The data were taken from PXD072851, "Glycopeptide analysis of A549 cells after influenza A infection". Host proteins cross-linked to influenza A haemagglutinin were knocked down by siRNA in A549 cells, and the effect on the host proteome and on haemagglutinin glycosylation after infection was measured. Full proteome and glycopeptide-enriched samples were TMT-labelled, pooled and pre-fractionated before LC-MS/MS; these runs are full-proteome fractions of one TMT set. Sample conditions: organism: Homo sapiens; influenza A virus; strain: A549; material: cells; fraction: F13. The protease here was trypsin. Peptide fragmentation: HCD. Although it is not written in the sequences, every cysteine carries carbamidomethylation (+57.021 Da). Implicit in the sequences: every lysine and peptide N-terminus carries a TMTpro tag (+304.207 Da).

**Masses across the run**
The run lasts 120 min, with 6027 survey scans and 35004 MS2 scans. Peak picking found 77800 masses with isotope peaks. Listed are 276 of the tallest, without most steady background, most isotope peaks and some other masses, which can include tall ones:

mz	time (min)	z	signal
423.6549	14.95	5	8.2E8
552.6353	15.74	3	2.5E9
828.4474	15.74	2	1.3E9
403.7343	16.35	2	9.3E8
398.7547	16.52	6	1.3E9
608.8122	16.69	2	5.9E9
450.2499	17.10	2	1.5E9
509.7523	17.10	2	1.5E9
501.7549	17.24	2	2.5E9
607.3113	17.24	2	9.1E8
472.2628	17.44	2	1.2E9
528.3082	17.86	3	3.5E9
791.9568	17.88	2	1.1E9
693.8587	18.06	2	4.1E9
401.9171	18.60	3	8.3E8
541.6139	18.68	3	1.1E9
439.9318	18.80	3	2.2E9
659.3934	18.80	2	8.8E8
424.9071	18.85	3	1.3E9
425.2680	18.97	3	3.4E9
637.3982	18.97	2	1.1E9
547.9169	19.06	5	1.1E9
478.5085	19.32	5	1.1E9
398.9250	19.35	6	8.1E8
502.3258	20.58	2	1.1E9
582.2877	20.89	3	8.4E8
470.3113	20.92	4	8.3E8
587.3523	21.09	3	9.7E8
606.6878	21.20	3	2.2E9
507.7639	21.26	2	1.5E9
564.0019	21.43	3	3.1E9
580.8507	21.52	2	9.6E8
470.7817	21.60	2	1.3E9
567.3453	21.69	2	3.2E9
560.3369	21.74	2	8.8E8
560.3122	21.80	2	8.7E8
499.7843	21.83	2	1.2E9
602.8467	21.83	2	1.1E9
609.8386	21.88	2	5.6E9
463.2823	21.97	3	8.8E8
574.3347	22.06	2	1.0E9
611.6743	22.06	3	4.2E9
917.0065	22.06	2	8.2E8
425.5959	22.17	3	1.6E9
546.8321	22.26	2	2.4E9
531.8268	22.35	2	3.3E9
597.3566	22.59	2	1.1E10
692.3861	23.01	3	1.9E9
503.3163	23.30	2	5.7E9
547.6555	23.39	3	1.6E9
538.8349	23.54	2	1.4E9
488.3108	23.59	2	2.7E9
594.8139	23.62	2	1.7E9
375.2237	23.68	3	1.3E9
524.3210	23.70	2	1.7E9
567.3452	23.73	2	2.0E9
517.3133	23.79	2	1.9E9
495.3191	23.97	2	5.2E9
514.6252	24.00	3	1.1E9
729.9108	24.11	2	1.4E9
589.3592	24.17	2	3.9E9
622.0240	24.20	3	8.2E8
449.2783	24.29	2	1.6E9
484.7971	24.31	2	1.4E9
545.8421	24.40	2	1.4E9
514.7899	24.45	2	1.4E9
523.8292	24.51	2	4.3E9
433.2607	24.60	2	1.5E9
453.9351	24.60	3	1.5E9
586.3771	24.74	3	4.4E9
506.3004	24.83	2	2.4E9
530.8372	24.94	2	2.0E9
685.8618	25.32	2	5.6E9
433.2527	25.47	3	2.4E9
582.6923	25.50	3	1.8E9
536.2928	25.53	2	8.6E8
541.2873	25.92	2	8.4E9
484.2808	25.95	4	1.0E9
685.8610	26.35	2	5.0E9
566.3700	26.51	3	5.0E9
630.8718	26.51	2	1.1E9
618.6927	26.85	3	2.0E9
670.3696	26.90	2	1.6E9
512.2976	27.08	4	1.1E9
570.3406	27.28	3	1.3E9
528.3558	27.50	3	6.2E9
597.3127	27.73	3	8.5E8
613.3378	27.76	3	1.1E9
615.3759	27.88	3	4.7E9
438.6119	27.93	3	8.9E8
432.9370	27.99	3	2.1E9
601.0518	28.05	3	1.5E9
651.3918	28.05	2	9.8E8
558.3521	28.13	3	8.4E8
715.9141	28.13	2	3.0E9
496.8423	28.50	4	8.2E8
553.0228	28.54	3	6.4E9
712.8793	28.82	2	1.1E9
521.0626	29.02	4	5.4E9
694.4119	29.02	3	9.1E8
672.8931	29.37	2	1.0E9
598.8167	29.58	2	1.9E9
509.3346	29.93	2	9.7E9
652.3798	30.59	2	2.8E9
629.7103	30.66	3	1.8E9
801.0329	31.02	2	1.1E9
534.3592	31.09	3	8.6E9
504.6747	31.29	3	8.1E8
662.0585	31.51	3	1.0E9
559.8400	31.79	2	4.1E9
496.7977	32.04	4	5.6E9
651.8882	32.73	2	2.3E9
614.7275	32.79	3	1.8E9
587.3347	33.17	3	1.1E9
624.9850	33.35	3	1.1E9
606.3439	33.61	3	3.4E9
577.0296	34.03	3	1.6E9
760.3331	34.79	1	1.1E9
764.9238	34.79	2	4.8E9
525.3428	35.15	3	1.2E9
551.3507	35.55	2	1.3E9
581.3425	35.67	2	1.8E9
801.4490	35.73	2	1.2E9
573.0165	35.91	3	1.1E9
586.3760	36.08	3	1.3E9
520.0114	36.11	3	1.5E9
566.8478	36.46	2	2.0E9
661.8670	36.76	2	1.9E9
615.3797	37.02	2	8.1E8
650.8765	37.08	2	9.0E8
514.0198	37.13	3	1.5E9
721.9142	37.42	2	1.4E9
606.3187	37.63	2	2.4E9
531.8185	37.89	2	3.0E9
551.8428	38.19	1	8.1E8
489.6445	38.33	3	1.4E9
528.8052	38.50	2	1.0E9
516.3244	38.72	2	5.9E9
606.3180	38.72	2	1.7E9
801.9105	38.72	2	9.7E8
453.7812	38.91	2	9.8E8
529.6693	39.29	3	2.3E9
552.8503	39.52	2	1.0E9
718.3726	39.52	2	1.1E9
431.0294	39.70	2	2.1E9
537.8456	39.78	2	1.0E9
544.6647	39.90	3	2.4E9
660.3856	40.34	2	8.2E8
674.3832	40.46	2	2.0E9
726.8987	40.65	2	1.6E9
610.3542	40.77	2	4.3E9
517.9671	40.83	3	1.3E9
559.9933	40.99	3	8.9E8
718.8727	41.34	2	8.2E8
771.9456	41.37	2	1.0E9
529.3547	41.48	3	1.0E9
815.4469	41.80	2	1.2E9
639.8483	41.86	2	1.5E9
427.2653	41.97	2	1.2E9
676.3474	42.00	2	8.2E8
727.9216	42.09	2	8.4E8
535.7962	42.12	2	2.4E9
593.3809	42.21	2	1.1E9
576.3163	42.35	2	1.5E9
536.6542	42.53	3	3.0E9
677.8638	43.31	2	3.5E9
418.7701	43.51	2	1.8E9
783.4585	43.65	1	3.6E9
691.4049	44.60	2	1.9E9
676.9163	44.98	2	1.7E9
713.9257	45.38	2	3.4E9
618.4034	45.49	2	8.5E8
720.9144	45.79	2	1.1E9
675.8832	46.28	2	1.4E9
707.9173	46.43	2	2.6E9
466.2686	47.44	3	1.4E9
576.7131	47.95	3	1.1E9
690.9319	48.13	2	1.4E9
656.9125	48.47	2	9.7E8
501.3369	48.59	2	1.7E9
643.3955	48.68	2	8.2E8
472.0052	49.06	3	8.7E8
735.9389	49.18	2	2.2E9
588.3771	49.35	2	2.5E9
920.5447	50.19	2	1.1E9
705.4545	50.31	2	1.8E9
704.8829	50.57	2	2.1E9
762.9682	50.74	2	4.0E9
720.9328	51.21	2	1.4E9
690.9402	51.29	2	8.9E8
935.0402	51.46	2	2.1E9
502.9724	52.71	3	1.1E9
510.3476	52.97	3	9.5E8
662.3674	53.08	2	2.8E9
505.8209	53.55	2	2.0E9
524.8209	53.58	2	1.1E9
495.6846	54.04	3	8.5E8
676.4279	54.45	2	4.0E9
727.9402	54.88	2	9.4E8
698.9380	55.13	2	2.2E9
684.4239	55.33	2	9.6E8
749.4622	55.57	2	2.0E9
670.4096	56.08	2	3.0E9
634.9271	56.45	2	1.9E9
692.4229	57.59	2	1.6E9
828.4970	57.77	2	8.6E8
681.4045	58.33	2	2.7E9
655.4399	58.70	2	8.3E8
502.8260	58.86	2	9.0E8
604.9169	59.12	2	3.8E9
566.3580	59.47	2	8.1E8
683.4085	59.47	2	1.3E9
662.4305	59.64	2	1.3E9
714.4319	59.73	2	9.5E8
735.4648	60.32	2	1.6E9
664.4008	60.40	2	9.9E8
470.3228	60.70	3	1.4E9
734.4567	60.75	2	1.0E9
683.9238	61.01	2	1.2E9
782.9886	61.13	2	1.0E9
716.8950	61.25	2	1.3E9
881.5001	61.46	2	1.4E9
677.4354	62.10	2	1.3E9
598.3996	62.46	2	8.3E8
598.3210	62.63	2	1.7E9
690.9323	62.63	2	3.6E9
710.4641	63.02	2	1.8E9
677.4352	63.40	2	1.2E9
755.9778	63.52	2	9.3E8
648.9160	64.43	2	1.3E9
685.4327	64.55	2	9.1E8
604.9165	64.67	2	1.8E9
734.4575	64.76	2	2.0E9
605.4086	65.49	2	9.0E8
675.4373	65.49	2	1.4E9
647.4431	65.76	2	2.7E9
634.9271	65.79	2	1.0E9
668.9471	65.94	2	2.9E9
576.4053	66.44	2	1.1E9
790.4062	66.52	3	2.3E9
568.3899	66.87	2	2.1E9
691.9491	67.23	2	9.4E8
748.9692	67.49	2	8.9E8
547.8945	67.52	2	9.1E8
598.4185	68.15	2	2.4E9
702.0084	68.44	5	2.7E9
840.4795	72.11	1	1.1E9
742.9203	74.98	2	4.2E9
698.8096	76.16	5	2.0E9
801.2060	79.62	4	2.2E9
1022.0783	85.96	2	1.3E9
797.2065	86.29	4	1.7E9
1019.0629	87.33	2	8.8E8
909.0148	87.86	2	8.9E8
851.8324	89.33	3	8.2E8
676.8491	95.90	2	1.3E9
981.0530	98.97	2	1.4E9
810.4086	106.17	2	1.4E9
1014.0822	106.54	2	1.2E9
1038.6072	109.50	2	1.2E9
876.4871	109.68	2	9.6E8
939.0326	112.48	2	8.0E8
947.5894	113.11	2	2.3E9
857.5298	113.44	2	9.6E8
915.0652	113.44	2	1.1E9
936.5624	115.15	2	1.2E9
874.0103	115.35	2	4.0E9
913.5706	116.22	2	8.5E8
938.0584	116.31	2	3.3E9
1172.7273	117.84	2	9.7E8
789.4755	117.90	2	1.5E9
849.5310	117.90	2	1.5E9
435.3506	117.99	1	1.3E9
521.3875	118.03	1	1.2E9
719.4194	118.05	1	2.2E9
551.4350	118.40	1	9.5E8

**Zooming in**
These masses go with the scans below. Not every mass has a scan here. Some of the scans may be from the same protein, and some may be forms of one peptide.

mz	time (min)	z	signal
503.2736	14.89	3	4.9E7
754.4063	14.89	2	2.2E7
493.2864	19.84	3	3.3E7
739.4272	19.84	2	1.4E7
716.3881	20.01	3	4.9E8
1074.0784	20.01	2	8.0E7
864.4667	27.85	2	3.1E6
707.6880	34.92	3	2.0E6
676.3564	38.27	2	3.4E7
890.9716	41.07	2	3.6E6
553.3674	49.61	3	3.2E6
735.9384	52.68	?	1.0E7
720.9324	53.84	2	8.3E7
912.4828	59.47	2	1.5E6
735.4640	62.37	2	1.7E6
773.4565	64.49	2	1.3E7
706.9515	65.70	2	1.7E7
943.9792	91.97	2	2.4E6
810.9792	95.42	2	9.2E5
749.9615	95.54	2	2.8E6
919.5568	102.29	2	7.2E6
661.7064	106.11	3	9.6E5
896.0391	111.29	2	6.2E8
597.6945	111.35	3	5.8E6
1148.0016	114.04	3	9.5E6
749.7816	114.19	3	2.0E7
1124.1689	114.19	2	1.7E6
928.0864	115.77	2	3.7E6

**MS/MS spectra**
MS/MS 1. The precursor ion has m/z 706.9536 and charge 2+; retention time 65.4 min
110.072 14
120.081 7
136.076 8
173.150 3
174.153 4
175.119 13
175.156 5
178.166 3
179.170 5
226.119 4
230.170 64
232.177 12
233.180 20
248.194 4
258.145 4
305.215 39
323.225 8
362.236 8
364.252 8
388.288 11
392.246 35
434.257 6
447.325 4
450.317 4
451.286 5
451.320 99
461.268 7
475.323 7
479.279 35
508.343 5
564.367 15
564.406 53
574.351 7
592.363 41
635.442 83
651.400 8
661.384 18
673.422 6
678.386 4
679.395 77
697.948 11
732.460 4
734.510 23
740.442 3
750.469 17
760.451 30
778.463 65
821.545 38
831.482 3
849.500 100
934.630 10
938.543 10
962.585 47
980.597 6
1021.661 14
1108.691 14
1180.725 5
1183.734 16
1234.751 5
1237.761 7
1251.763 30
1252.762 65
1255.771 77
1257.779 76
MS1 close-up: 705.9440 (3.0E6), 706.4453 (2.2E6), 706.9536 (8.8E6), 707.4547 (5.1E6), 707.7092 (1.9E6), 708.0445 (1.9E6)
Fragment ions: {"b6": 849.50, "y1": 451.32, "y3": 635.44, "b4": 679.40, "b5": 778.46, "y2": 564.41, "b7": 962.59, "b3": 592.36, "tag ion": 305.22, "y5": 821.55, "b1": 392.25, "b2": 479.28, "b5-H2O": 760.45, "y4": 734.51, "b4-H2O": 661.38, "a5": 750.47, "a3": 564.37, "y7": 1021.66, "p-H2O^2+": 697.95, "y6": 934.63, "a4": 651.40, "a1": 364.25, "b2-H2O": 461.27, "b3-H2O": 574.35, "a2": 451.29, "int(SVA)": 258.15, "b6-H2O": 831.48}
Proposed sequence: SSLSVALK (secure, 99%)
From: Transcription termination factor 1 (TTF1, Q15361)

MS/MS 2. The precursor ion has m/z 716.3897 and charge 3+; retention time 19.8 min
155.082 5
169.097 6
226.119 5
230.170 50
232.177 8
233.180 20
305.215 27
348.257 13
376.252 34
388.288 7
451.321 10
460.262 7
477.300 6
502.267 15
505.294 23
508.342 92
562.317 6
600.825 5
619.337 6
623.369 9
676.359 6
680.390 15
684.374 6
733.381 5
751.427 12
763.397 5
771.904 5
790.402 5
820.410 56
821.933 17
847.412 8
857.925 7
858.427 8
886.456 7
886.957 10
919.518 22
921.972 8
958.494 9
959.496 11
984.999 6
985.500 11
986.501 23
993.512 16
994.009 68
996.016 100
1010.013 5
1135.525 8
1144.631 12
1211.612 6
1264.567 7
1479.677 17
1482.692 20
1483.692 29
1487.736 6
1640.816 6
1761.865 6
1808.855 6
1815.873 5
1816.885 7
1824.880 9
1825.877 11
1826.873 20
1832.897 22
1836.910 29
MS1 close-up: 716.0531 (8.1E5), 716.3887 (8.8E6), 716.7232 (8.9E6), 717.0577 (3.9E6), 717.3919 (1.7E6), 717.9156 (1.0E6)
Fragment ions: {"y2": 508.34, "b17^2+": 820.41, "b1": 376.25, "tag ion": 305.22, "b2": 505.29, "b9-NH3": 986.50, "y7": 919.52, "y17^2+": 821.93, "b9^2+": 502.27, "y4": 680.39, "a1": 348.26, "y10": 1144.63, "y5": 751.43, "y1": 451.32, "y18^2+ 13C": 886.96, "y3": 623.37, "y18^2+": 886.46, "y7^2+": 460.26, "b5": 676.36, "b12-NH3": 1211.61, "a2": 477.30, "b3": 562.32, "int(AP)": 169.10, "b4": 619.34, "b6": 733.38, "int(PGA)": 226.12, "b7": 790.40, "int(PG)": 155.08}
Proposed sequence: AEGGGGGGRPGAPAAGDGK (secure, 99%)
From: Heterogeneous nuclear ribonucleoprotein U (HNRNPU, Q00839)

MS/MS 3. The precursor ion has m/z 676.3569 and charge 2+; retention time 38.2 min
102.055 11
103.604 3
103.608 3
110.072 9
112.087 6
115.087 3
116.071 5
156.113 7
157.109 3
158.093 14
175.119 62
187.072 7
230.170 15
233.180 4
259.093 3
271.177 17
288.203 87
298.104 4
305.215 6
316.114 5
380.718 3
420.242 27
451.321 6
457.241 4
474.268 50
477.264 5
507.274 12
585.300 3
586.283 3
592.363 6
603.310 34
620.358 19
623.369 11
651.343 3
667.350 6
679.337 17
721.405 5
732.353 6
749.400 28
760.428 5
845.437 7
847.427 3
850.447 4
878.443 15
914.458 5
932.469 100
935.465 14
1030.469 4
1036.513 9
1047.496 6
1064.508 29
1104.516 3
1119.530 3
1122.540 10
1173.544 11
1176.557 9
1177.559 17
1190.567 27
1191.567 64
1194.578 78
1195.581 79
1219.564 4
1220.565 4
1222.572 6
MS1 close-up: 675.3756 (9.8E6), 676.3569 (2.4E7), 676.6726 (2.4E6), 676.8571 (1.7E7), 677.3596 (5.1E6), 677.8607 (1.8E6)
Fragment ions: {"y8": 932.47, "y2": 288.20, "y1": 175.12, "y4": 474.27, "y5": 603.31, "b7": 1064.51, "b4": 749.40, "b1": 420.24, "b3": 620.36, "y2-NH3": 271.18, "b5": 878.44, "b6": 935.47, "y1-NH3": 158.09, "b2": 507.27, "immonium E": 102.06, "a7": 1036.51, "y7": 845.44, "int(EG)": 187.07, "tag ion": 305.22, "a3": 592.36, "p-H2O^2+": 667.35, "immonium R-NH3": 112.09, "y6": 732.35, "int(EEG)": 316.11, "y8-H2O": 914.46, "a4": 721.41, "y4-NH3": 457.24, "int(EEG-H2O)": 298.10, "a5": 850.45, "y5-H2O": 585.30, "y5-NH3": 586.28, "int(EE)": 259.09, "y1-H2O": 157.11}
Proposed sequence: DSLEEGELR (secure, 99%)
From: Cyclin-dependent kinase 11A (CDK11A, Q9UQ88) (or a close relative)

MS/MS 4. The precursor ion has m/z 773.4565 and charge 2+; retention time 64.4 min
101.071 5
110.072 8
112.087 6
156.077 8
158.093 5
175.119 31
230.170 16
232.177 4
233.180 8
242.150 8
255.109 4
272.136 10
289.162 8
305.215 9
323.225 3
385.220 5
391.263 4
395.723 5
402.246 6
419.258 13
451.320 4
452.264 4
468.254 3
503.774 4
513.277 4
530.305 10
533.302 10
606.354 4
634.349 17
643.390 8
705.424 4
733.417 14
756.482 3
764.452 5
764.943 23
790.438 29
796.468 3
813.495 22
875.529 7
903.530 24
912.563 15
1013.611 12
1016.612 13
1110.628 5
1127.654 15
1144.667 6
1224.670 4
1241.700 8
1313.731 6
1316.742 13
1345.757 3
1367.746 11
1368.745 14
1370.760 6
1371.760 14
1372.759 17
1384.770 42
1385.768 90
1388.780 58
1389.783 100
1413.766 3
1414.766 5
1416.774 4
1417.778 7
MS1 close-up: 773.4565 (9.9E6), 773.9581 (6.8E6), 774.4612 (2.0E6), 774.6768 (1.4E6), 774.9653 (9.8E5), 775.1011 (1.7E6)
Fragment ions: {"y1": 175.12, "b5": 790.44, "b6": 903.53, "p-NH3^2+": 764.94, "y7": 813.50, "b3": 634.35, "y10": 1127.65, "y8": 912.56, "b4": 733.42, "b1": 419.26, "b7": 1016.61, "y9": 1013.61, "y4": 530.31, "y2-NH3": 272.14, "b2": 533.30, "tag ion": 305.22, "y2": 289.16, "y5": 643.39, "a6": 875.53, "b8": 1144.67, "y3": 402.25, "immonium R-NH3": 112.09, "y3-NH3": 385.22, "immonium Q": 101.07, "p-H2O^2+": 764.45, "y10-NH3": 1110.63, "y1-NH3": 158.09, "y4-NH3": 513.28, "a3": 606.35, "a4": 705.42, "a1": 391.26, "y7-NH3": 796.47}
Proposed sequence: NNTVGLIQLNR (secure, 99%)
From: Enoyl-CoA hydratase, mitochondrial (ECHS1, P30084)

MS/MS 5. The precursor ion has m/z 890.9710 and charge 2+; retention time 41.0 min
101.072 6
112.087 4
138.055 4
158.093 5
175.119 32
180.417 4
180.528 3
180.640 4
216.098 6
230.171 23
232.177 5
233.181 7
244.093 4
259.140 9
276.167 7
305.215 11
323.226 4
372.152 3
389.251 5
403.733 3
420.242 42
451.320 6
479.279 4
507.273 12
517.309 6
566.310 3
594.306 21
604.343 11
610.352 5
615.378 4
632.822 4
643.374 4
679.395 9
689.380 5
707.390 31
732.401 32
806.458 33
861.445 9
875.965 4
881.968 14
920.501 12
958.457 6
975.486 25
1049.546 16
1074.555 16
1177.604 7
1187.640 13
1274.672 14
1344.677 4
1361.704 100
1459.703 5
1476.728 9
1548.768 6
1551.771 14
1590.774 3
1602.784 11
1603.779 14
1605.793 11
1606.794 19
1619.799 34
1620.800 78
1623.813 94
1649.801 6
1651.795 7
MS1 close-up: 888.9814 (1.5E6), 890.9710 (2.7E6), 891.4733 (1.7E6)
Fragment ions: {"y12": 1361.70, "b1": 420.24, "b5": 806.46, "y6": 732.40, "y1": 175.12, "b4": 707.39, "y8": 975.49, "b3": 594.31, "b7": 1049.55, "y9": 1074.56, "y11": 1274.67, "p-H2O^2+": 881.97, "y10": 1187.64, "b6": 920.50, "b2": 507.27, "y5": 604.34, "tag ion": 305.22, "y7": 861.45, "a4": 679.40, "y2-NH3": 259.14, "y2": 276.17, "b8": 1177.60, "immonium Q": 101.07, "y8-NH3": 958.46, "int(QS)": 216.10, "y4": 517.31, "y1-NH3": 158.09, "y3": 389.25, "b4-H2O": 689.38, "immonium R-NH3": 112.09, "int(NE)": 244.09, "y12-NH3": 1344.68, "a2": 479.28, "a3": 566.31, "int(NEQ)": 372.15}
Proposed sequence: DSSLVNEQSQITR (secure, 99%)
From: Transcription termination factor 1 (TTF1, Q15361)

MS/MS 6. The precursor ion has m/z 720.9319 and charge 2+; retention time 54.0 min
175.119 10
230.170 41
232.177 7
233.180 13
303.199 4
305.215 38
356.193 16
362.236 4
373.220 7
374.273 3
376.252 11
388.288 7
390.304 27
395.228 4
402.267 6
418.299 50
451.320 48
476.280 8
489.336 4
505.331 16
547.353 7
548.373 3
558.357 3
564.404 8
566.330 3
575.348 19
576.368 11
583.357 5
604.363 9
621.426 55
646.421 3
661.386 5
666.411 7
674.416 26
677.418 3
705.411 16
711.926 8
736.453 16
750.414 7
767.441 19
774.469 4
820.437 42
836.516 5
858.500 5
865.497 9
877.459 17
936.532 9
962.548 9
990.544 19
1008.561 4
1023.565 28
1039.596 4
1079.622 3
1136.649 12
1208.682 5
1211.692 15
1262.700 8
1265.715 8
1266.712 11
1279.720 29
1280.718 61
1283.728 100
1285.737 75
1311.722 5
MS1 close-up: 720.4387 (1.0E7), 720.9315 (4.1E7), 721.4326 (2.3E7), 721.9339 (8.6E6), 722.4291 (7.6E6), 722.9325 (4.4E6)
Fragment ions: {"y3": 621.43, "b1": 418.30, "y1": 451.32, "b5": 820.44, "tag ion": 305.22, "y7": 1023.57, "a1": 390.30, "b7": 990.54, "b6": 877.46, "b2": 505.33, "b4": 705.41, "y4": 736.45, "b3": 576.37, "y5": 865.50, "a7": 962.55, "y6": 936.53, "y2": 564.40, "p-H2O^2+": 711.93, "a3": 548.37, "a4": 677.42, "b3-H2O": 558.36}
Proposed sequence: ISAEDGLK (secure, 99%)
From: Cyclin-dependent kinase 11A (CDK11A, Q9UQ88) (or a close relative)

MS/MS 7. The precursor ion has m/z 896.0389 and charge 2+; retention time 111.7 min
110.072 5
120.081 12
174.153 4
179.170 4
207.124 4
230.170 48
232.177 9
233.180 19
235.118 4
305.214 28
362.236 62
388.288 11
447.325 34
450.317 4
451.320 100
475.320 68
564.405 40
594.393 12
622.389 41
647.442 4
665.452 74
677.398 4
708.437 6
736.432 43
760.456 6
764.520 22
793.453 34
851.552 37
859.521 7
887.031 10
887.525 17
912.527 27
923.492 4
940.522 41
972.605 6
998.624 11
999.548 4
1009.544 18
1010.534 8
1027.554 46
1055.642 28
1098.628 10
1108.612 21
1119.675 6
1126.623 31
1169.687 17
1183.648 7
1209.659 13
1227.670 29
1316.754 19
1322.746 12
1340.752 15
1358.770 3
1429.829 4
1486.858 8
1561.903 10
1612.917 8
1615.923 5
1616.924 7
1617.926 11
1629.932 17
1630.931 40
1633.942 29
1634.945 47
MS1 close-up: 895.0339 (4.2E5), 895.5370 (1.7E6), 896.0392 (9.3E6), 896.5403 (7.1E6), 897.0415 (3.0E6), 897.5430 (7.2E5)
Fragment ions: {"y1": 451.32, "y3": 665.45, "b2": 475.32, "b1": 362.24, "b7": 1027.55, "b4": 736.43, "b3": 622.39, "b6": 940.52, "y2": 564.41, "y5": 851.55, "a2": 447.33, "b5": 793.45, "b8": 1126.62, "b9": 1227.67, "tag ion": 305.21, "y7": 1055.64, "a6": 912.53, "y4": 764.52, "b8-H2O": 1108.61, "y9": 1316.75, "b7-H2O": 1009.54, "y8": 1169.69, "p-NH3^2+": 887.53, "b10": 1340.75, "b9-H2O": 1209.66, "a3": 594.39, "immonium F": 120.08, "b10-H2O": 1322.75, "y6": 998.62, "a8": 1098.63, "p-H2O^2+": 887.03, "b7-NH3": 1010.53, "a4": 708.44, "b6-NH3": 923.49, "y3-H2O": 647.44, "y10": 1429.83}
Proposed sequence: GIFNGFSVTLK (secure, 99%)
From: Solute carrier family 25 member 3 (SLC25A3, Q00325)

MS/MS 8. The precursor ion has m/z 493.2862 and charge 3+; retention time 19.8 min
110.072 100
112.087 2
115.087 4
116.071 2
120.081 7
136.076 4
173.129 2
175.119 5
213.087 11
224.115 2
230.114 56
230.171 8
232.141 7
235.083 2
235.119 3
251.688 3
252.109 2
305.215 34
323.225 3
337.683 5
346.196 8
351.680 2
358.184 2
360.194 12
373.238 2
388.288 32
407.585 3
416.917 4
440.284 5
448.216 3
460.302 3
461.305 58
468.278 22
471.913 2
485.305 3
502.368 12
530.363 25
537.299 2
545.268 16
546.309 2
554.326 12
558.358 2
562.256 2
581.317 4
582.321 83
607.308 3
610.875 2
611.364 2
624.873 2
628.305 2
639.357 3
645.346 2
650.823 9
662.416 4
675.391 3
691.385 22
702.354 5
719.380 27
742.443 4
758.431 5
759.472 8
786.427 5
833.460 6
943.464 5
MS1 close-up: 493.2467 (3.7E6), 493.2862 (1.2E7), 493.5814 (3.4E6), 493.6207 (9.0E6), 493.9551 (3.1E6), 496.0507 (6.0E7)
Fragment ions: {"immonium H": 110.07, "b2": 582.32, "y2": 230.11, "tag ion": 305.22, "b3": 719.38, "int(PK)": 530.36, "b1": 468.28, "a3": 691.39, "b3^2+": 360.19, "a2": 554.33, "int(PK-CO)": 502.37, "y2-NH3": 213.09, "y4": 759.47, "b3-NH3": 702.35, "a1": 440.28, "y4-NH3": 742.44, "y3": 662.42, "immonium Y": 136.08, "int(HP)": 235.12, "b5^2+": 624.87, "int(NH-CO)": 224.12, "int(NH)": 252.11, "b3-NH3^2+": 351.68}
Proposed sequence: YNHPKPN (probable, 95%)
From: G patch domain-containing protein 4 (GPATCH4, Q5T3I0)

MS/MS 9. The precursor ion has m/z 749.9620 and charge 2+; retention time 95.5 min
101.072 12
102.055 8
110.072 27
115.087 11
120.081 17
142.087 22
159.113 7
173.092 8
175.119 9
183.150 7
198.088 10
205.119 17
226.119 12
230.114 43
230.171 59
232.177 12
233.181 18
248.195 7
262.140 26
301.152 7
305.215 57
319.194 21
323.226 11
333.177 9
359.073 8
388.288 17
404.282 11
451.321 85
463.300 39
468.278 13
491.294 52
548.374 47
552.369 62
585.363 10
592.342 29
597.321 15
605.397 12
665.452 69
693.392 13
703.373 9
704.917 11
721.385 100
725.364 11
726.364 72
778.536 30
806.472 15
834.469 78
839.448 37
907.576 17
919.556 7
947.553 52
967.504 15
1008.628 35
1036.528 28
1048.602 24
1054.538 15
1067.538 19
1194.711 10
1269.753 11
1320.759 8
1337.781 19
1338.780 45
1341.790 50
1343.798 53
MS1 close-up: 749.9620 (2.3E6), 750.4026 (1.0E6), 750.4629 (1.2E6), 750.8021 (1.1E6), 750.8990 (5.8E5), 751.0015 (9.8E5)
Fragment ions: {"b3": 721.39, "y1": 451.32, "b4": 834.47, "y3": 665.45, "y2": 552.37, "tag ion": 305.22, "b1": 491.29, "b5": 947.55, "a1": 463.30, "y6": 1008.63, "y4": 778.54, "b2": 592.34, "b6": 1048.60, "y5": 907.58, "a4": 806.47, "a3": 693.39, "b3-H2O": 703.37, "immonium E": 102.06, "a5": 919.56}
Proposed sequence: WTEILTK (secure, 99%)
From: Transcription termination factor 1 (TTF1, Q15361)

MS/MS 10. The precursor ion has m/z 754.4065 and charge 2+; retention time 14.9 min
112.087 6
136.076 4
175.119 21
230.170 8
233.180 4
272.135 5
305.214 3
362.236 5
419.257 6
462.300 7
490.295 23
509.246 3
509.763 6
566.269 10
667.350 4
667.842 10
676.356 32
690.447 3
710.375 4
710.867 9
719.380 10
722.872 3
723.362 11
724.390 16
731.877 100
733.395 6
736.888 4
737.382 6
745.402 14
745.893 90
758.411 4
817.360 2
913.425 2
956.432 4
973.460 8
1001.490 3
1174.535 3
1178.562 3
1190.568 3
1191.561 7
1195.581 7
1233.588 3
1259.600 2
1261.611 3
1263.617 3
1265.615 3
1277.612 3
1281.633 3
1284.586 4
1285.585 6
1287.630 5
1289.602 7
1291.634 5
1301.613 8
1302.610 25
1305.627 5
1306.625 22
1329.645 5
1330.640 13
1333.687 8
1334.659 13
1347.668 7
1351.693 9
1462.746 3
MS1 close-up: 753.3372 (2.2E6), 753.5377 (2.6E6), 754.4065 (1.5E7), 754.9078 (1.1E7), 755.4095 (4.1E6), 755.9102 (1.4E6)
Fragment ions: {"p-NH3^2+": 745.89, "b3": 490.30, "y1": 175.12, "p-H2O^2+": 745.40, "y5": 566.27, "b11": 1333.69, "a3": 462.30, "immonium R-NH3": 112.09, "y9^2+": 509.76, "b2": 419.26, "y2-NH3": 272.14, "b1": 362.24, "b11^2+": 667.35, "b6": 758.41, "immonium Y": 136.08, "y9-NH3": 1001.49, "tag ion": 305.21, "y4": 509.25}
Proposed sequence: GGAPGNR[Dimethyl]GGYNR (probable, 90%)
From: Heterogeneous nuclear ribonucleoprotein U (HNRNPU, Q00839)

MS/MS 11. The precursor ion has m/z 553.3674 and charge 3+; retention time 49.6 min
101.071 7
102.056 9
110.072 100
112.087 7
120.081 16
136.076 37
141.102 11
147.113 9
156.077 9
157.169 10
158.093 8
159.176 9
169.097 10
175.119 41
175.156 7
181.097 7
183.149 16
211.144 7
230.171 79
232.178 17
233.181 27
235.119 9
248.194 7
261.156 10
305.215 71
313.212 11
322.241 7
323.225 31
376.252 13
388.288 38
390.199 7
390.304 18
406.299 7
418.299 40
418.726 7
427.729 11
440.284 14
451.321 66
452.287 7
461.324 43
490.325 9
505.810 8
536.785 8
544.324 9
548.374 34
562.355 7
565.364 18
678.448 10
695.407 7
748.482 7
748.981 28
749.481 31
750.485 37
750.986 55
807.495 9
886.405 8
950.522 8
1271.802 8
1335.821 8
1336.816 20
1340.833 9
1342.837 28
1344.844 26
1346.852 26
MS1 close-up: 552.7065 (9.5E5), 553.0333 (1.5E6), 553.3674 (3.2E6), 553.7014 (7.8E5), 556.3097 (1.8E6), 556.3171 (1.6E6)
Fragment ions: none
Proposed sequence: unknown

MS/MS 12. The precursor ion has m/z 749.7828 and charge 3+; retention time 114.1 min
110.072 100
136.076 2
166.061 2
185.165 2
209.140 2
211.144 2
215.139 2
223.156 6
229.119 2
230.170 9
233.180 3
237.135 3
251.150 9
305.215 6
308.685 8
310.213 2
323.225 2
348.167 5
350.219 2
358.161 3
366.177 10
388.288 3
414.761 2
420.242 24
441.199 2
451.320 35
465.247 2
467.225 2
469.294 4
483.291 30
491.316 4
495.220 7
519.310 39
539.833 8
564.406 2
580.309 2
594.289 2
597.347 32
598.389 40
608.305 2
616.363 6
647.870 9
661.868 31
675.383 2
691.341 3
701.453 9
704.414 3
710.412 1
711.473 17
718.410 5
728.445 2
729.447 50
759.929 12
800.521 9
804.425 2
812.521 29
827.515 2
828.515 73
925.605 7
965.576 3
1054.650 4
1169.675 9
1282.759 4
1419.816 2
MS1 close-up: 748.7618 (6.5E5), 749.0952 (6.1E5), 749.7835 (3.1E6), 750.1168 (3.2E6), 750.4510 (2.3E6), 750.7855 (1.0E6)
Fragment ions: {"immonium H": 110.07, "b5": 828.52, "b4": 729.45, "y2": 598.39, "b2": 519.31, "y1": 451.32, "b8^2+": 597.35, "b9^2+": 661.87, "b6^2+": 483.29, "y4": 812.52, "b1": 420.24, "y3": 711.47, "b11-H2O^2+": 759.93, "int(HLD)": 366.18, "a5": 800.52, "a4": 701.45, "y7": 1169.68, "int(HL)": 251.15, "b7^2+": 539.83, "int(HLDE)": 495.22, "y5": 925.61, "int(HL-CO)": 223.16, "b3": 616.36, "tag ion": 305.22, "b10^2+": 718.41, "y8": 1282.76, "y6": 1054.65, "a2": 491.32, "int(VH)": 237.14, "b6": 965.58, "int(LDE)": 358.16, "int(PLVHLD)": 675.38, "int(VHLD)": 465.25, "int(VH-CO)": 209.14, "int(VPL)": 310.21, "int(LD)": 229.12, "y9": 1419.82, "int(PL)": 211.14, "int(IT)": 215.14, "int(LVH)": 350.22, "y9^2+": 710.41}
Proposed sequence: DVPLVHLDEITLFK (secure, 99%)
From: F-box/LRR-repeat protein 18 (FBXL18, Q96ME1)

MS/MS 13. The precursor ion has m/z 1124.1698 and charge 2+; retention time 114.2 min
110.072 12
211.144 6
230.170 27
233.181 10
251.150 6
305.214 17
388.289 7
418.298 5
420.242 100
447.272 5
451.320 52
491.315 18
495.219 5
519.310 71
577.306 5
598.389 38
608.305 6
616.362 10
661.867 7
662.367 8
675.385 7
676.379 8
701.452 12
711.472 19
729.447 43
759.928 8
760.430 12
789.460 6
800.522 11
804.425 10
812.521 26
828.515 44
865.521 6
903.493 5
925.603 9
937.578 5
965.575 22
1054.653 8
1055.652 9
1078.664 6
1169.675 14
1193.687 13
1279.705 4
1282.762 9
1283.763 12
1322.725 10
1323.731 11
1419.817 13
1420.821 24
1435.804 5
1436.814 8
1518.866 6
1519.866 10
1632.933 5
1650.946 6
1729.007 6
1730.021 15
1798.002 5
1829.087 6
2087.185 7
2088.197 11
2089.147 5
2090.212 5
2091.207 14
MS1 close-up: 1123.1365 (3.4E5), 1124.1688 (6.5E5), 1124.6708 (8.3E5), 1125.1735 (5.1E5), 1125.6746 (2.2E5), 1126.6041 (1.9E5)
The same neutral mass as scan 12, in a different charge state and at about the same time. The peaks in common include that scan's y2, y3, y4, y5, y6, y7, y8 and y9.
Fragment ions: {"b1": 420.24, "b2": 519.31, "y1": 451.32, "b5": 828.52, "b4": 729.45, "y2": 598.39, "y4": 812.52, "b6": 965.58, "y3": 711.47, "a2": 491.32, "tag ion": 305.21, "y7": 1169.68, "y9": 1419.82, "b8": 1193.69, "y8 13C": 1283.76, "a4": 701.45, "immonium H": 110.07, "b11-H2O^2+ 13C": 760.43, "a5": 800.52, "b9 13C": 1323.73, "b3": 616.36, "b9": 1322.73, "y5": 925.60, "y8": 1282.76, "y6 13C": 1055.65, "y6": 1054.65, "b11-H2O^2+": 759.93, "b9^2+ 13C": 662.37, "b10 13C": 1436.81, "b9^2+": 661.87, "int(PLVHLD)": 675.39, "b7": 1078.66, "int(HL)": 251.15, "int(PL)": 211.14, "a6": 937.58, "int(PLVH)": 447.27, "int(HLDE)": 495.22, "b10": 1435.80}
Proposed sequence: DVPLVHLDEITLFK (secure, 99%)
From: F-box/LRR-repeat protein 18 (FBXL18, Q96ME1)

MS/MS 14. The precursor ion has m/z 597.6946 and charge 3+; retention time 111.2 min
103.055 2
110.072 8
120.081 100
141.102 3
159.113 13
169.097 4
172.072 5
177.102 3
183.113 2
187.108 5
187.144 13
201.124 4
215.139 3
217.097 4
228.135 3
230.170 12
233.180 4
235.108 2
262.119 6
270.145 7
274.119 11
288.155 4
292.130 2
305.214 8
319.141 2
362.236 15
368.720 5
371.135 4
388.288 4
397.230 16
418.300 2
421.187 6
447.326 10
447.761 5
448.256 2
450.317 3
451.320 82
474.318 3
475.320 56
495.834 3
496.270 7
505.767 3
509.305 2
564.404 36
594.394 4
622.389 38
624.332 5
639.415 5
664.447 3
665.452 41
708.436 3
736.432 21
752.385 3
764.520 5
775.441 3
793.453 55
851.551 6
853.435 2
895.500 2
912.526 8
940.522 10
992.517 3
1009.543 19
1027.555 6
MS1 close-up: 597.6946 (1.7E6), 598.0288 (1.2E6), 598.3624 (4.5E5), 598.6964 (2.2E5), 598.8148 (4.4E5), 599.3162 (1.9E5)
The same neutral mass as scan 7, at another charge and at about the same time. The peaks in common include scan 7's b5, b6, b7, y1, y2, y3, y4 and y5.
Fragment ions: {"immonium F": 120.08, "y1": 451.32, "b2": 475.32, "b5": 793.45, "y3": 665.45, "b3": 622.39, "y2": 564.40, "b4": 736.43, "b7-H2O": 1009.54, "b1": 362.24, "int(SV-CO)": 159.11, "int(TL-CO)": 187.14, "int(GFS-H2O)": 274.12, "b6": 940.52, "a2": 447.33, "a6": 912.53, "tag ion": 305.21, "int(SVT-H2O)": 270.15, "y5": 851.55, "int(FN)": 262.12, "b7": 1027.56, "y4": 764.52, "int(SV)": 187.11, "int(NG)": 172.07, "a3": 594.39, "int(VT)": 201.12, "int(SVT)": 288.16, "int(FS-H2O)": 217.10, "int(SV-H2O)": 169.10, "int(TL)": 215.14, "b5-H2O": 775.44, "a4": 708.44, "int(FNG)": 319.14, "int(FS)": 235.11, "int(VT-H2O)": 183.11, "int(GFS)": 292.13}
Proposed sequence: GIFNGFSVTLK (secure, 99%)
From: Solute carrier family 25 member 3 (SLC25A3, Q00325)

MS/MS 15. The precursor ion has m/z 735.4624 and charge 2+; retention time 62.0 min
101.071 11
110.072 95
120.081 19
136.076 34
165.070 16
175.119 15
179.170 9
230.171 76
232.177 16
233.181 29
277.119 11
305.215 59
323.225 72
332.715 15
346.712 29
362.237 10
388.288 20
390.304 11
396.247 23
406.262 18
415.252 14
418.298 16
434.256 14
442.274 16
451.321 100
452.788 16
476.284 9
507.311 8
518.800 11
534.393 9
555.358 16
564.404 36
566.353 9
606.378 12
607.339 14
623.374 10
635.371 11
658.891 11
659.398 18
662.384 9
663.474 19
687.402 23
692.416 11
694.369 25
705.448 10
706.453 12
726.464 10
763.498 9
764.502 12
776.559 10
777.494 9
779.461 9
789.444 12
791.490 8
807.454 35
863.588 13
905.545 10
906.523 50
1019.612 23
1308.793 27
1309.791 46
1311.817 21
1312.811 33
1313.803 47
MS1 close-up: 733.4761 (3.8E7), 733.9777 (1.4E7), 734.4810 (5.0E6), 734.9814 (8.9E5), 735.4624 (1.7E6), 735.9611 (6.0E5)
Fragment ions: {"y1": 451.32, "tag ion": 305.22, "b7": 906.52, "y2": 564.40, "b6": 807.45, "b5": 694.37, "b8": 1019.61, "y3": 663.47, "b4": 607.34, "y5": 863.59, "b6-H2O": 789.44, "b1": 362.24, "p-H2O^2+": 726.46, "y4": 776.56, "a6": 779.46}
Proposed sequence: GSSASLVLK (secure, 99%)
From: Solute carrier family 25 member 3 (SLC25A3, Q00325)

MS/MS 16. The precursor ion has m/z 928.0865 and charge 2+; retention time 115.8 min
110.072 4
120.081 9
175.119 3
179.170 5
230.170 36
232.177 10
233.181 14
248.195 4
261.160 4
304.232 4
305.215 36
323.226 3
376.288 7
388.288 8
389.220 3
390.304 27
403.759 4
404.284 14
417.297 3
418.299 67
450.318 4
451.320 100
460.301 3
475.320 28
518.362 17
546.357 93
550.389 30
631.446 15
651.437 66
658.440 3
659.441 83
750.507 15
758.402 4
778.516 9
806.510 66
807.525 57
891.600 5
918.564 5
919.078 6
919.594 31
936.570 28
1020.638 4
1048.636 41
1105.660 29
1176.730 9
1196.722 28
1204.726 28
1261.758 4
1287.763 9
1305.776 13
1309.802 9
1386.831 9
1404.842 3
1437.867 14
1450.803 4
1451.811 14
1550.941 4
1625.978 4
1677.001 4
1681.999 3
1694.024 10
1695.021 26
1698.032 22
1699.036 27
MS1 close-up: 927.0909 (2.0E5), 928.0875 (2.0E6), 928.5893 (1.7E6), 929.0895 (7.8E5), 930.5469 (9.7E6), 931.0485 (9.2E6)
Fragment ions: {"y1": 451.32, "b3": 546.36, "b4": 659.44, "b1": 418.30, "y3": 651.44, "b5": 806.51, "y5": 807.53, "b7": 1048.64, "tag ion": 305.22, "b6": 919.59, "y2": 550.39, "b8": 1105.66, "y6": 936.57, "b9": 1204.73, "y8": 1196.72, "b2": 475.32, "a1": 390.30, "a3": 518.36, "a4": 631.45, "y4": 750.51, "y11": 1437.87, "b10": 1305.78, "y9": 1309.80, "b11-H2O": 1386.83, "a5": 778.52, "a9": 1176.73, "b10-H2O": 1287.76, "immonium F": 120.08, "p-H2O^2+": 919.08, "a6": 891.60, "y6-H2O": 918.56, "int(IF)": 261.16, "a7": 1020.64, "b11": 1404.84, "int(GAIF)": 389.22}
Proposed sequence: LGAIFLEGVTVK (secure, 99%)
From: mRNA-capping enzyme (RNGTT, O60942)

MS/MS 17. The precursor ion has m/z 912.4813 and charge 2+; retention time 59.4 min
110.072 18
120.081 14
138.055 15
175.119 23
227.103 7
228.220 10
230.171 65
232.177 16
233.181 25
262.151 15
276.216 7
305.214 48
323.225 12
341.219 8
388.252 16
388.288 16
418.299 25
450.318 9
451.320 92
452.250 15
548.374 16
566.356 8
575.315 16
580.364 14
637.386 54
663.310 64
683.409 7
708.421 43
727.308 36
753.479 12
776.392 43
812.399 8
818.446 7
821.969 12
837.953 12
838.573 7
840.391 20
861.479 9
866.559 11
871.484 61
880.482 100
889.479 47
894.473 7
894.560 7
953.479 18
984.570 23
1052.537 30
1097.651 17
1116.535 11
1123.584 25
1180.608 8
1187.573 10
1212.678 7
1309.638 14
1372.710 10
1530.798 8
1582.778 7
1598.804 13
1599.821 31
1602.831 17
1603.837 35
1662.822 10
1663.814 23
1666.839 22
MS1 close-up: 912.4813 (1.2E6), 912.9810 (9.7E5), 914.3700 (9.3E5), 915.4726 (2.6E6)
Fragment ions: {"p-CH4SO^2+": 880.48, "y1": 451.32, "b3-CH4SO": 663.31, "y5": 871.48, "y3": 637.39, "tag ion": 305.21, "b5-CH4SO": 889.48, "y4": 708.42, "b4-CH4SO": 776.39, "b3": 727.31, "b6-CH4SO": 1052.54, "b7-CH4SO": 1123.58, "y6": 984.57, "b4": 840.39, "b5": 953.48, "y7": 1097.65, "b1": 452.25, "b9-CH4SO": 1309.64, "y2": 580.36, "b6": 1116.54, "y9": 1372.71, "b7": 1187.57, "a4": 812.40, "y8": 1212.68}
Proposed sequence: M[Oxidation]CDIIYAGEK (secure, 99%)
From: Enoyl-CoA hydratase, mitochondrial (ECHS1, P30084)

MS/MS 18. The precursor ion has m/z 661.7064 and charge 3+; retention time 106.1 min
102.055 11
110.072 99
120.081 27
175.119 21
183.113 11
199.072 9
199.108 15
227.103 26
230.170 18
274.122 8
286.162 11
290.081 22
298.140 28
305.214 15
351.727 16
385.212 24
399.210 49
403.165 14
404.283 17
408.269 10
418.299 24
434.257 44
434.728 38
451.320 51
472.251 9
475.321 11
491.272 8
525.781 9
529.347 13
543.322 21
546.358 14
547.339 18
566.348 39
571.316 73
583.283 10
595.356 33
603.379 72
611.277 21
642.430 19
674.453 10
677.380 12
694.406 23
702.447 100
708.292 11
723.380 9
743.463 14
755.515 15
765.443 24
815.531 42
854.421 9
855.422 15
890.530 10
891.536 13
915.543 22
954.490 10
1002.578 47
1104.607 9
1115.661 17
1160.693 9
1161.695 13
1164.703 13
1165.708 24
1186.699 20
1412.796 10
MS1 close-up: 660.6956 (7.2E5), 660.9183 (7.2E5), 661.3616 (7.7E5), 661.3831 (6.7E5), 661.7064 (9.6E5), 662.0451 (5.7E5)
Fragment ions: {"immonium H": 110.07, "b2": 571.32, "b4^2+": 399.21, "y8": 1002.58, "b1": 434.26, "b5^2+": 434.73, "int(PEA)": 298.14, "y7": 915.54, "y1": 175.12, "a2": 543.32, "y10": 1186.70, "y5": 642.43, "y9": 1115.66, "y6": 755.52, "tag ion": 305.21, "y4": 529.35, "b2^2+": 286.16, "immonium E": 102.06, "y12": 1412.80, "b7-H2O^2+": 525.78, "b6^2+": 491.27}
Proposed sequence: EHPEALSCLLLQLR (secure, 99%)
From: Integrator complex subunit 3 (INTS3, Q68E01)

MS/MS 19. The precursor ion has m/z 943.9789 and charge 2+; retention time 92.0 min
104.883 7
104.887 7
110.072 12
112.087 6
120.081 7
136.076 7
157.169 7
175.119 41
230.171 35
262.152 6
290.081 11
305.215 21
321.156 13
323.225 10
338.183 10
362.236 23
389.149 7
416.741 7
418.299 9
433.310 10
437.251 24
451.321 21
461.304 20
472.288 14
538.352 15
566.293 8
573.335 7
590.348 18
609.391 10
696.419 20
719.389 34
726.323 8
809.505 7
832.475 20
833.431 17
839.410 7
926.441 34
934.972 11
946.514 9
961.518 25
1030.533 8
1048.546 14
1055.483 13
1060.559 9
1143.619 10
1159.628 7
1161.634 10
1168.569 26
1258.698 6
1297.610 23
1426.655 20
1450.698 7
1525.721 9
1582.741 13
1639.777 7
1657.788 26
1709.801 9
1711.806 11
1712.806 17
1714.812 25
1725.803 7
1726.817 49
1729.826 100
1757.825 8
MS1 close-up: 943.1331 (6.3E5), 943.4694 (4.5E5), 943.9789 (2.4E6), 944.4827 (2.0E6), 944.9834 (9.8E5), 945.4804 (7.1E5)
Fragment ions: {"y1": 175.12, "y7": 926.44, "b4": 719.39, "y9": 1168.57, "b6": 961.52, "y3": 437.25, "b1": 362.24, "y10": 1297.61, "tag ion": 305.22, "b5": 832.48, "b2": 461.30, "y11": 1426.66, "b3": 590.35, "b7": 1048.55, "y8": 1055.48, "y2-NH3": 321.16, "int(CE)": 290.08, "p-H2O^2+": 934.97, "a2": 433.31, "b8-H2O": 1143.62, "y2": 338.18, "b8": 1161.63, "y12": 1525.72, "b7-H2O": 1030.53, "y4": 566.29, "y5": 726.32, "b10": 1450.70, "immonium Y": 136.08, "y6": 839.41, "int(CEV)": 389.15, "immonium R-NH3": 112.09}
Proposed sequence: GVEELESLCEVYR (secure, 99%)
From: Centromere protein F (CENPF, P49454)

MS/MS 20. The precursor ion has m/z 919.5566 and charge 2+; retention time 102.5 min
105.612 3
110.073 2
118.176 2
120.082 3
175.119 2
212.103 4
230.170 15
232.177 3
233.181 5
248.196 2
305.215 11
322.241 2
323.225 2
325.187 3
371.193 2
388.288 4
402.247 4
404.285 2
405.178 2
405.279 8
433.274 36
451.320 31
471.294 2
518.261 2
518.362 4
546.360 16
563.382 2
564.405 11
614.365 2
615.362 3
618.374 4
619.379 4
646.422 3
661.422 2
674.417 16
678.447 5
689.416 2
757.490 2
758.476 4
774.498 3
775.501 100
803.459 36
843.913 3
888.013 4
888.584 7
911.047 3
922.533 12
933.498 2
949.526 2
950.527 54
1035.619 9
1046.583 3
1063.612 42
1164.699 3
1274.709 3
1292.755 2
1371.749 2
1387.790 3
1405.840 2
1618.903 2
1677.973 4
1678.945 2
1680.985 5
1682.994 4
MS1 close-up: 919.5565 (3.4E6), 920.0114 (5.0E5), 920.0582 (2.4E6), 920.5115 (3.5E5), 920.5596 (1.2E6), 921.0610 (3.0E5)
Fragment ions: {"y4": 775.50, "b5": 950.53, "b6": 1063.61, "b1": 433.27, "b4": 803.46, "y1": 451.32, "b2": 546.36, "b3": 674.42, "a5": 922.53, "y2": 564.41, "tag ion": 305.22, "a6": 1035.62, "a1": 405.28, "y5": 888.58, "y3": 678.45, "int(PN)": 212.10, "y4-NH3": 758.48, "a2": 518.36, "b9": 1387.79, "b6-NH3": 1046.58, "b8": 1274.71, "immonium F": 120.08, "int(IPN)": 325.19, "a3": 646.42, "y7": 1164.70, "p-NH3^2+": 911.05, "int(LQE)": 371.19, "b5-NH3": 933.50, "int(LQEF)": 518.26, "y9": 1405.84, "int(QEF)": 405.18, "y8": 1292.76, "y4-H2O": 757.49, "y3-NH3": 661.42}
Proposed sequence: QLQEFIPNIK (secure, 99%)
From: Transcription termination factor 1 (TTF1, Q15361)

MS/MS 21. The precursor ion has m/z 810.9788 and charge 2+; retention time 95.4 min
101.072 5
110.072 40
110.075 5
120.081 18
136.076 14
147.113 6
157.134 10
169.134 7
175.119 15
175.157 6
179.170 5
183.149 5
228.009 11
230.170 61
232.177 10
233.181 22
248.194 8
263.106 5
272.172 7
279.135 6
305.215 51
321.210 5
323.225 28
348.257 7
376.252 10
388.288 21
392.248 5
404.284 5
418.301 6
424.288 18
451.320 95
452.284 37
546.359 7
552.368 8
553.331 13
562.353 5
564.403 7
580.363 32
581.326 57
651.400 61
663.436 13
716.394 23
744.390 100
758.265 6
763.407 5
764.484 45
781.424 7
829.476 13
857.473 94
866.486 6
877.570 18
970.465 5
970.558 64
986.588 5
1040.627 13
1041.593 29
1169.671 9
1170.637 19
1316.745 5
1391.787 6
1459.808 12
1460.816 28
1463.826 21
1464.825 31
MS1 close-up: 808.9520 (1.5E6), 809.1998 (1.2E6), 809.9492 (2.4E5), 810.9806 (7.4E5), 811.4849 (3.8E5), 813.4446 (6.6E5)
Fragment ions: {"b3": 744.39, "y1": 451.32, "b4": 857.47, "b5": 970.56, "y3": 651.40, "b2": 581.33, "tag ion": 305.22, "y4": 764.48, "b1": 452.28, "y2": 580.36, "b6": 1041.59, "a3": 716.39, "b7": 1170.64, "a1": 424.29, "y5": 877.57, "immonium F": 120.08, "immonium Y": 136.08, "y6": 1040.63, "a2": 553.33, "a4": 829.48, "y7": 1169.67, "y2-H2O": 562.35}
Proposed sequence: FEYIIAEK (secure, 99%)
From: Enoyl-CoA hydratase, mitochondrial (ECHS1, P30084)

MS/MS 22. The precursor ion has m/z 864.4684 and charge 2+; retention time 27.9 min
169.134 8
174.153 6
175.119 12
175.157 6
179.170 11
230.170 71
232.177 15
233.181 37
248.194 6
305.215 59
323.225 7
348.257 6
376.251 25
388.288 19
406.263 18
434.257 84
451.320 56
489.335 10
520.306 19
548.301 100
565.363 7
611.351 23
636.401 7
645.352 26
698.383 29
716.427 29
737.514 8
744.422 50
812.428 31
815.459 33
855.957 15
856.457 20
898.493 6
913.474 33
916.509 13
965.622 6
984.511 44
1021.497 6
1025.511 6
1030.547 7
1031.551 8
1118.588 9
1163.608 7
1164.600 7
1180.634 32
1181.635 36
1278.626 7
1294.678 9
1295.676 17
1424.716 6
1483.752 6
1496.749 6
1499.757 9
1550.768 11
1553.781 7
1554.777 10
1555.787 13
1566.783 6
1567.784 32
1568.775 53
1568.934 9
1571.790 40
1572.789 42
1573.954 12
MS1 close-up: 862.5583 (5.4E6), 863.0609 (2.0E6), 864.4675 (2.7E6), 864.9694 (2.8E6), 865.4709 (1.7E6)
Fragment ions: {"b2": 548.30, "b1": 434.26, "tag ion": 305.22, "y1": 451.32, "b4": 744.42, "y6": 984.51, "y8 13C": 1181.64, "y5": 913.47, "b5": 815.46, "y8": 1180.63, "y4": 812.43, "a4": 716.43, "y3": 698.38, "b3": 645.35, "y2": 611.35, "p-NH3^2+ 13C": 856.46, "a2": 520.31, "a1": 406.26, "p-NH3^2+": 855.96, "b6": 916.51, "y9": 1294.68, "b7 13C": 1031.55, "b7": 1030.55, "y8-NH3": 1163.61, "b6-H2O": 898.49}
Proposed sequence: ENPVATNSCK (secure, 99%)
From: Zinc finger E-box-binding homeobox 1 (ZEB1, P37275)

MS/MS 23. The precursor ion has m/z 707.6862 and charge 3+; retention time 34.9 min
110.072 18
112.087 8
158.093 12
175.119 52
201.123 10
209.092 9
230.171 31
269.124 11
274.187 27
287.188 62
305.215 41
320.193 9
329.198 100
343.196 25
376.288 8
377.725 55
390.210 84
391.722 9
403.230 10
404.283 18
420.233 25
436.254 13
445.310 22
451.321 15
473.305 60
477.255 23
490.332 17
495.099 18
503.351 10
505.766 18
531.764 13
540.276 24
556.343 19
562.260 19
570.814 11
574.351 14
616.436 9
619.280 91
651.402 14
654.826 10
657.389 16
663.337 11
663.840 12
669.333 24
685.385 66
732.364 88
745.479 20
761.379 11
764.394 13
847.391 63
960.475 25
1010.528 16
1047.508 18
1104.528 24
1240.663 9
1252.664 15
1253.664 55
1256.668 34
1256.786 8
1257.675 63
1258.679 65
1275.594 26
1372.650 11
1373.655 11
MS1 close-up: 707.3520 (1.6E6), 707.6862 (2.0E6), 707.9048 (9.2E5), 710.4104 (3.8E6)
Fragment ions: {"y7": 619.28, "y8": 732.36, "y4": 390.21, "b4-CH4SO": 685.39, "y9": 847.39, "b2": 473.31, "y1": 175.12, "tag ion": 305.22, "y14": 1275.59, "y10": 960.48, "y12": 1104.53, "a2": 445.31, "b3-CH4SO": 556.34, "y6": 562.26, "y11": 1047.51, "b8-CH4SO": 1010.53, "y1-NH3": 158.09, "int(PGN)": 269.12, "y15 13C": 1373.66, "y15": 1372.65, "immonium R-NH3": 112.09}
Proposed sequence: PAM[Oxidation]EPGNGSLDLGGDSAGR (probable, 90%)
From: Heterogeneous nuclear ribonucleoprotein U (HNRNPU, Q00839)

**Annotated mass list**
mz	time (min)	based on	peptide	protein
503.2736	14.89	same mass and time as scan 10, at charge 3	GGAPGNR[Dimethyl]GGYNR	HNRNPU
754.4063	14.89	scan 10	GGAPGNR[Dimethyl]GGYNR	HNRNPU
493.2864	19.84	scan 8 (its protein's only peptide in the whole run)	YNHPKPN	GPATCH4 (rests on one peptide)
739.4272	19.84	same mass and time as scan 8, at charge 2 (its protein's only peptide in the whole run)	YNHPKPN	GPATCH4 (rests on one peptide)
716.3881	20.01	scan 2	AEGGGGGGRPGAPAAGDGK	HNRNPU
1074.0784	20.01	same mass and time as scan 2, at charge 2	AEGGGGGGRPGAPAAGDGK	HNRNPU
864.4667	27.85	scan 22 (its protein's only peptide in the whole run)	ENPVATNSCK	ZEB1 (rests on one peptide)
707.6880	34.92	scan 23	PAM[Oxidation]EPGNGSLDLGGDSAGR	HNRNPU
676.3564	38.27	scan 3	DSLEEGELR	CDK11A (or a close relative)
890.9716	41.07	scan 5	DSSLVNEQSQITR	TTF1
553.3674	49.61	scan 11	unassigned	-
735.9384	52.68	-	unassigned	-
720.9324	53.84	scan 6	ISAEDGLK	CDK11A (or a close relative)
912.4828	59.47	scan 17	M[Oxidation]CDIIYAGEK	ECHS1
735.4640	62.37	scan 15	GSSASLVLK	SLC25A3
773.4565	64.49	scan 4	NNTVGLIQLNR	ECHS1
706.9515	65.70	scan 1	SSLSVALK	TTF1
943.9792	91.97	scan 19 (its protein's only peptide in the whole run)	GVEELESLCEVYR	CENPF (rests on one peptide)
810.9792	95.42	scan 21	FEYIIAEK	ECHS1
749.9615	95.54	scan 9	WTEILTK	TTF1
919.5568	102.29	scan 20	QLQEFIPNIK	TTF1
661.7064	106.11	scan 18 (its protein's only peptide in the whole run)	EHPEALSCLLLQLR	INTS3 (rests on one peptide)
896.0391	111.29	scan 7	GIFNGFSVTLK	SLC25A3
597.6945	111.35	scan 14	GIFNGFSVTLK	SLC25A3
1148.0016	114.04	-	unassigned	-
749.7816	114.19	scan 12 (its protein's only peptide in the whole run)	DVPLVHLDEITLFK	FBXL18 (rests on one peptide)
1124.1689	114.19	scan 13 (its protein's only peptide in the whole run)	DVPLVHLDEITLFK	FBXL18 (rests on one peptide)
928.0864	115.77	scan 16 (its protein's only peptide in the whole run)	LGAIFLEGVTVK	RNGTT (rests on one peptide)

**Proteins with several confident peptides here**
- Scans 1, 5, 9 and 20: 4 peptides of Transcription termination factor 1 (TTF1, Q15361). These scans cover residues 39-51, 497-506, 649-656 and 741-747 of its 905 residues.
- Scans 2, 10 and 23: 3 peptides of Heterogeneous nuclear ribonucleoprotein U (HNRNPU, Q00839). These scans cover residues 51-69, 216-234 and 721-732 of its 825 residues.
- Scans 3 and 6: 2 peptides of Cyclin-dependent kinase 11A (CDK11A, Q9UQ88). These scans cover residues 46-54 and 700-707 of its 783 residues. Each could also come from a close relative.
- Scans 4, 17 and 21: 3 peptides of Enoyl-CoA hydratase, mitochondrial (ECHS1, P30084). These scans cover residues 33-40, 44-54 and 148-157 of its 290 residues.
- Scans 7, 14 and 15: 2 peptides of Solute carrier family 25 member 3 (SLC25A3, Q00325). These scans cover residues 102-112 and 296-304 of its 362 residues.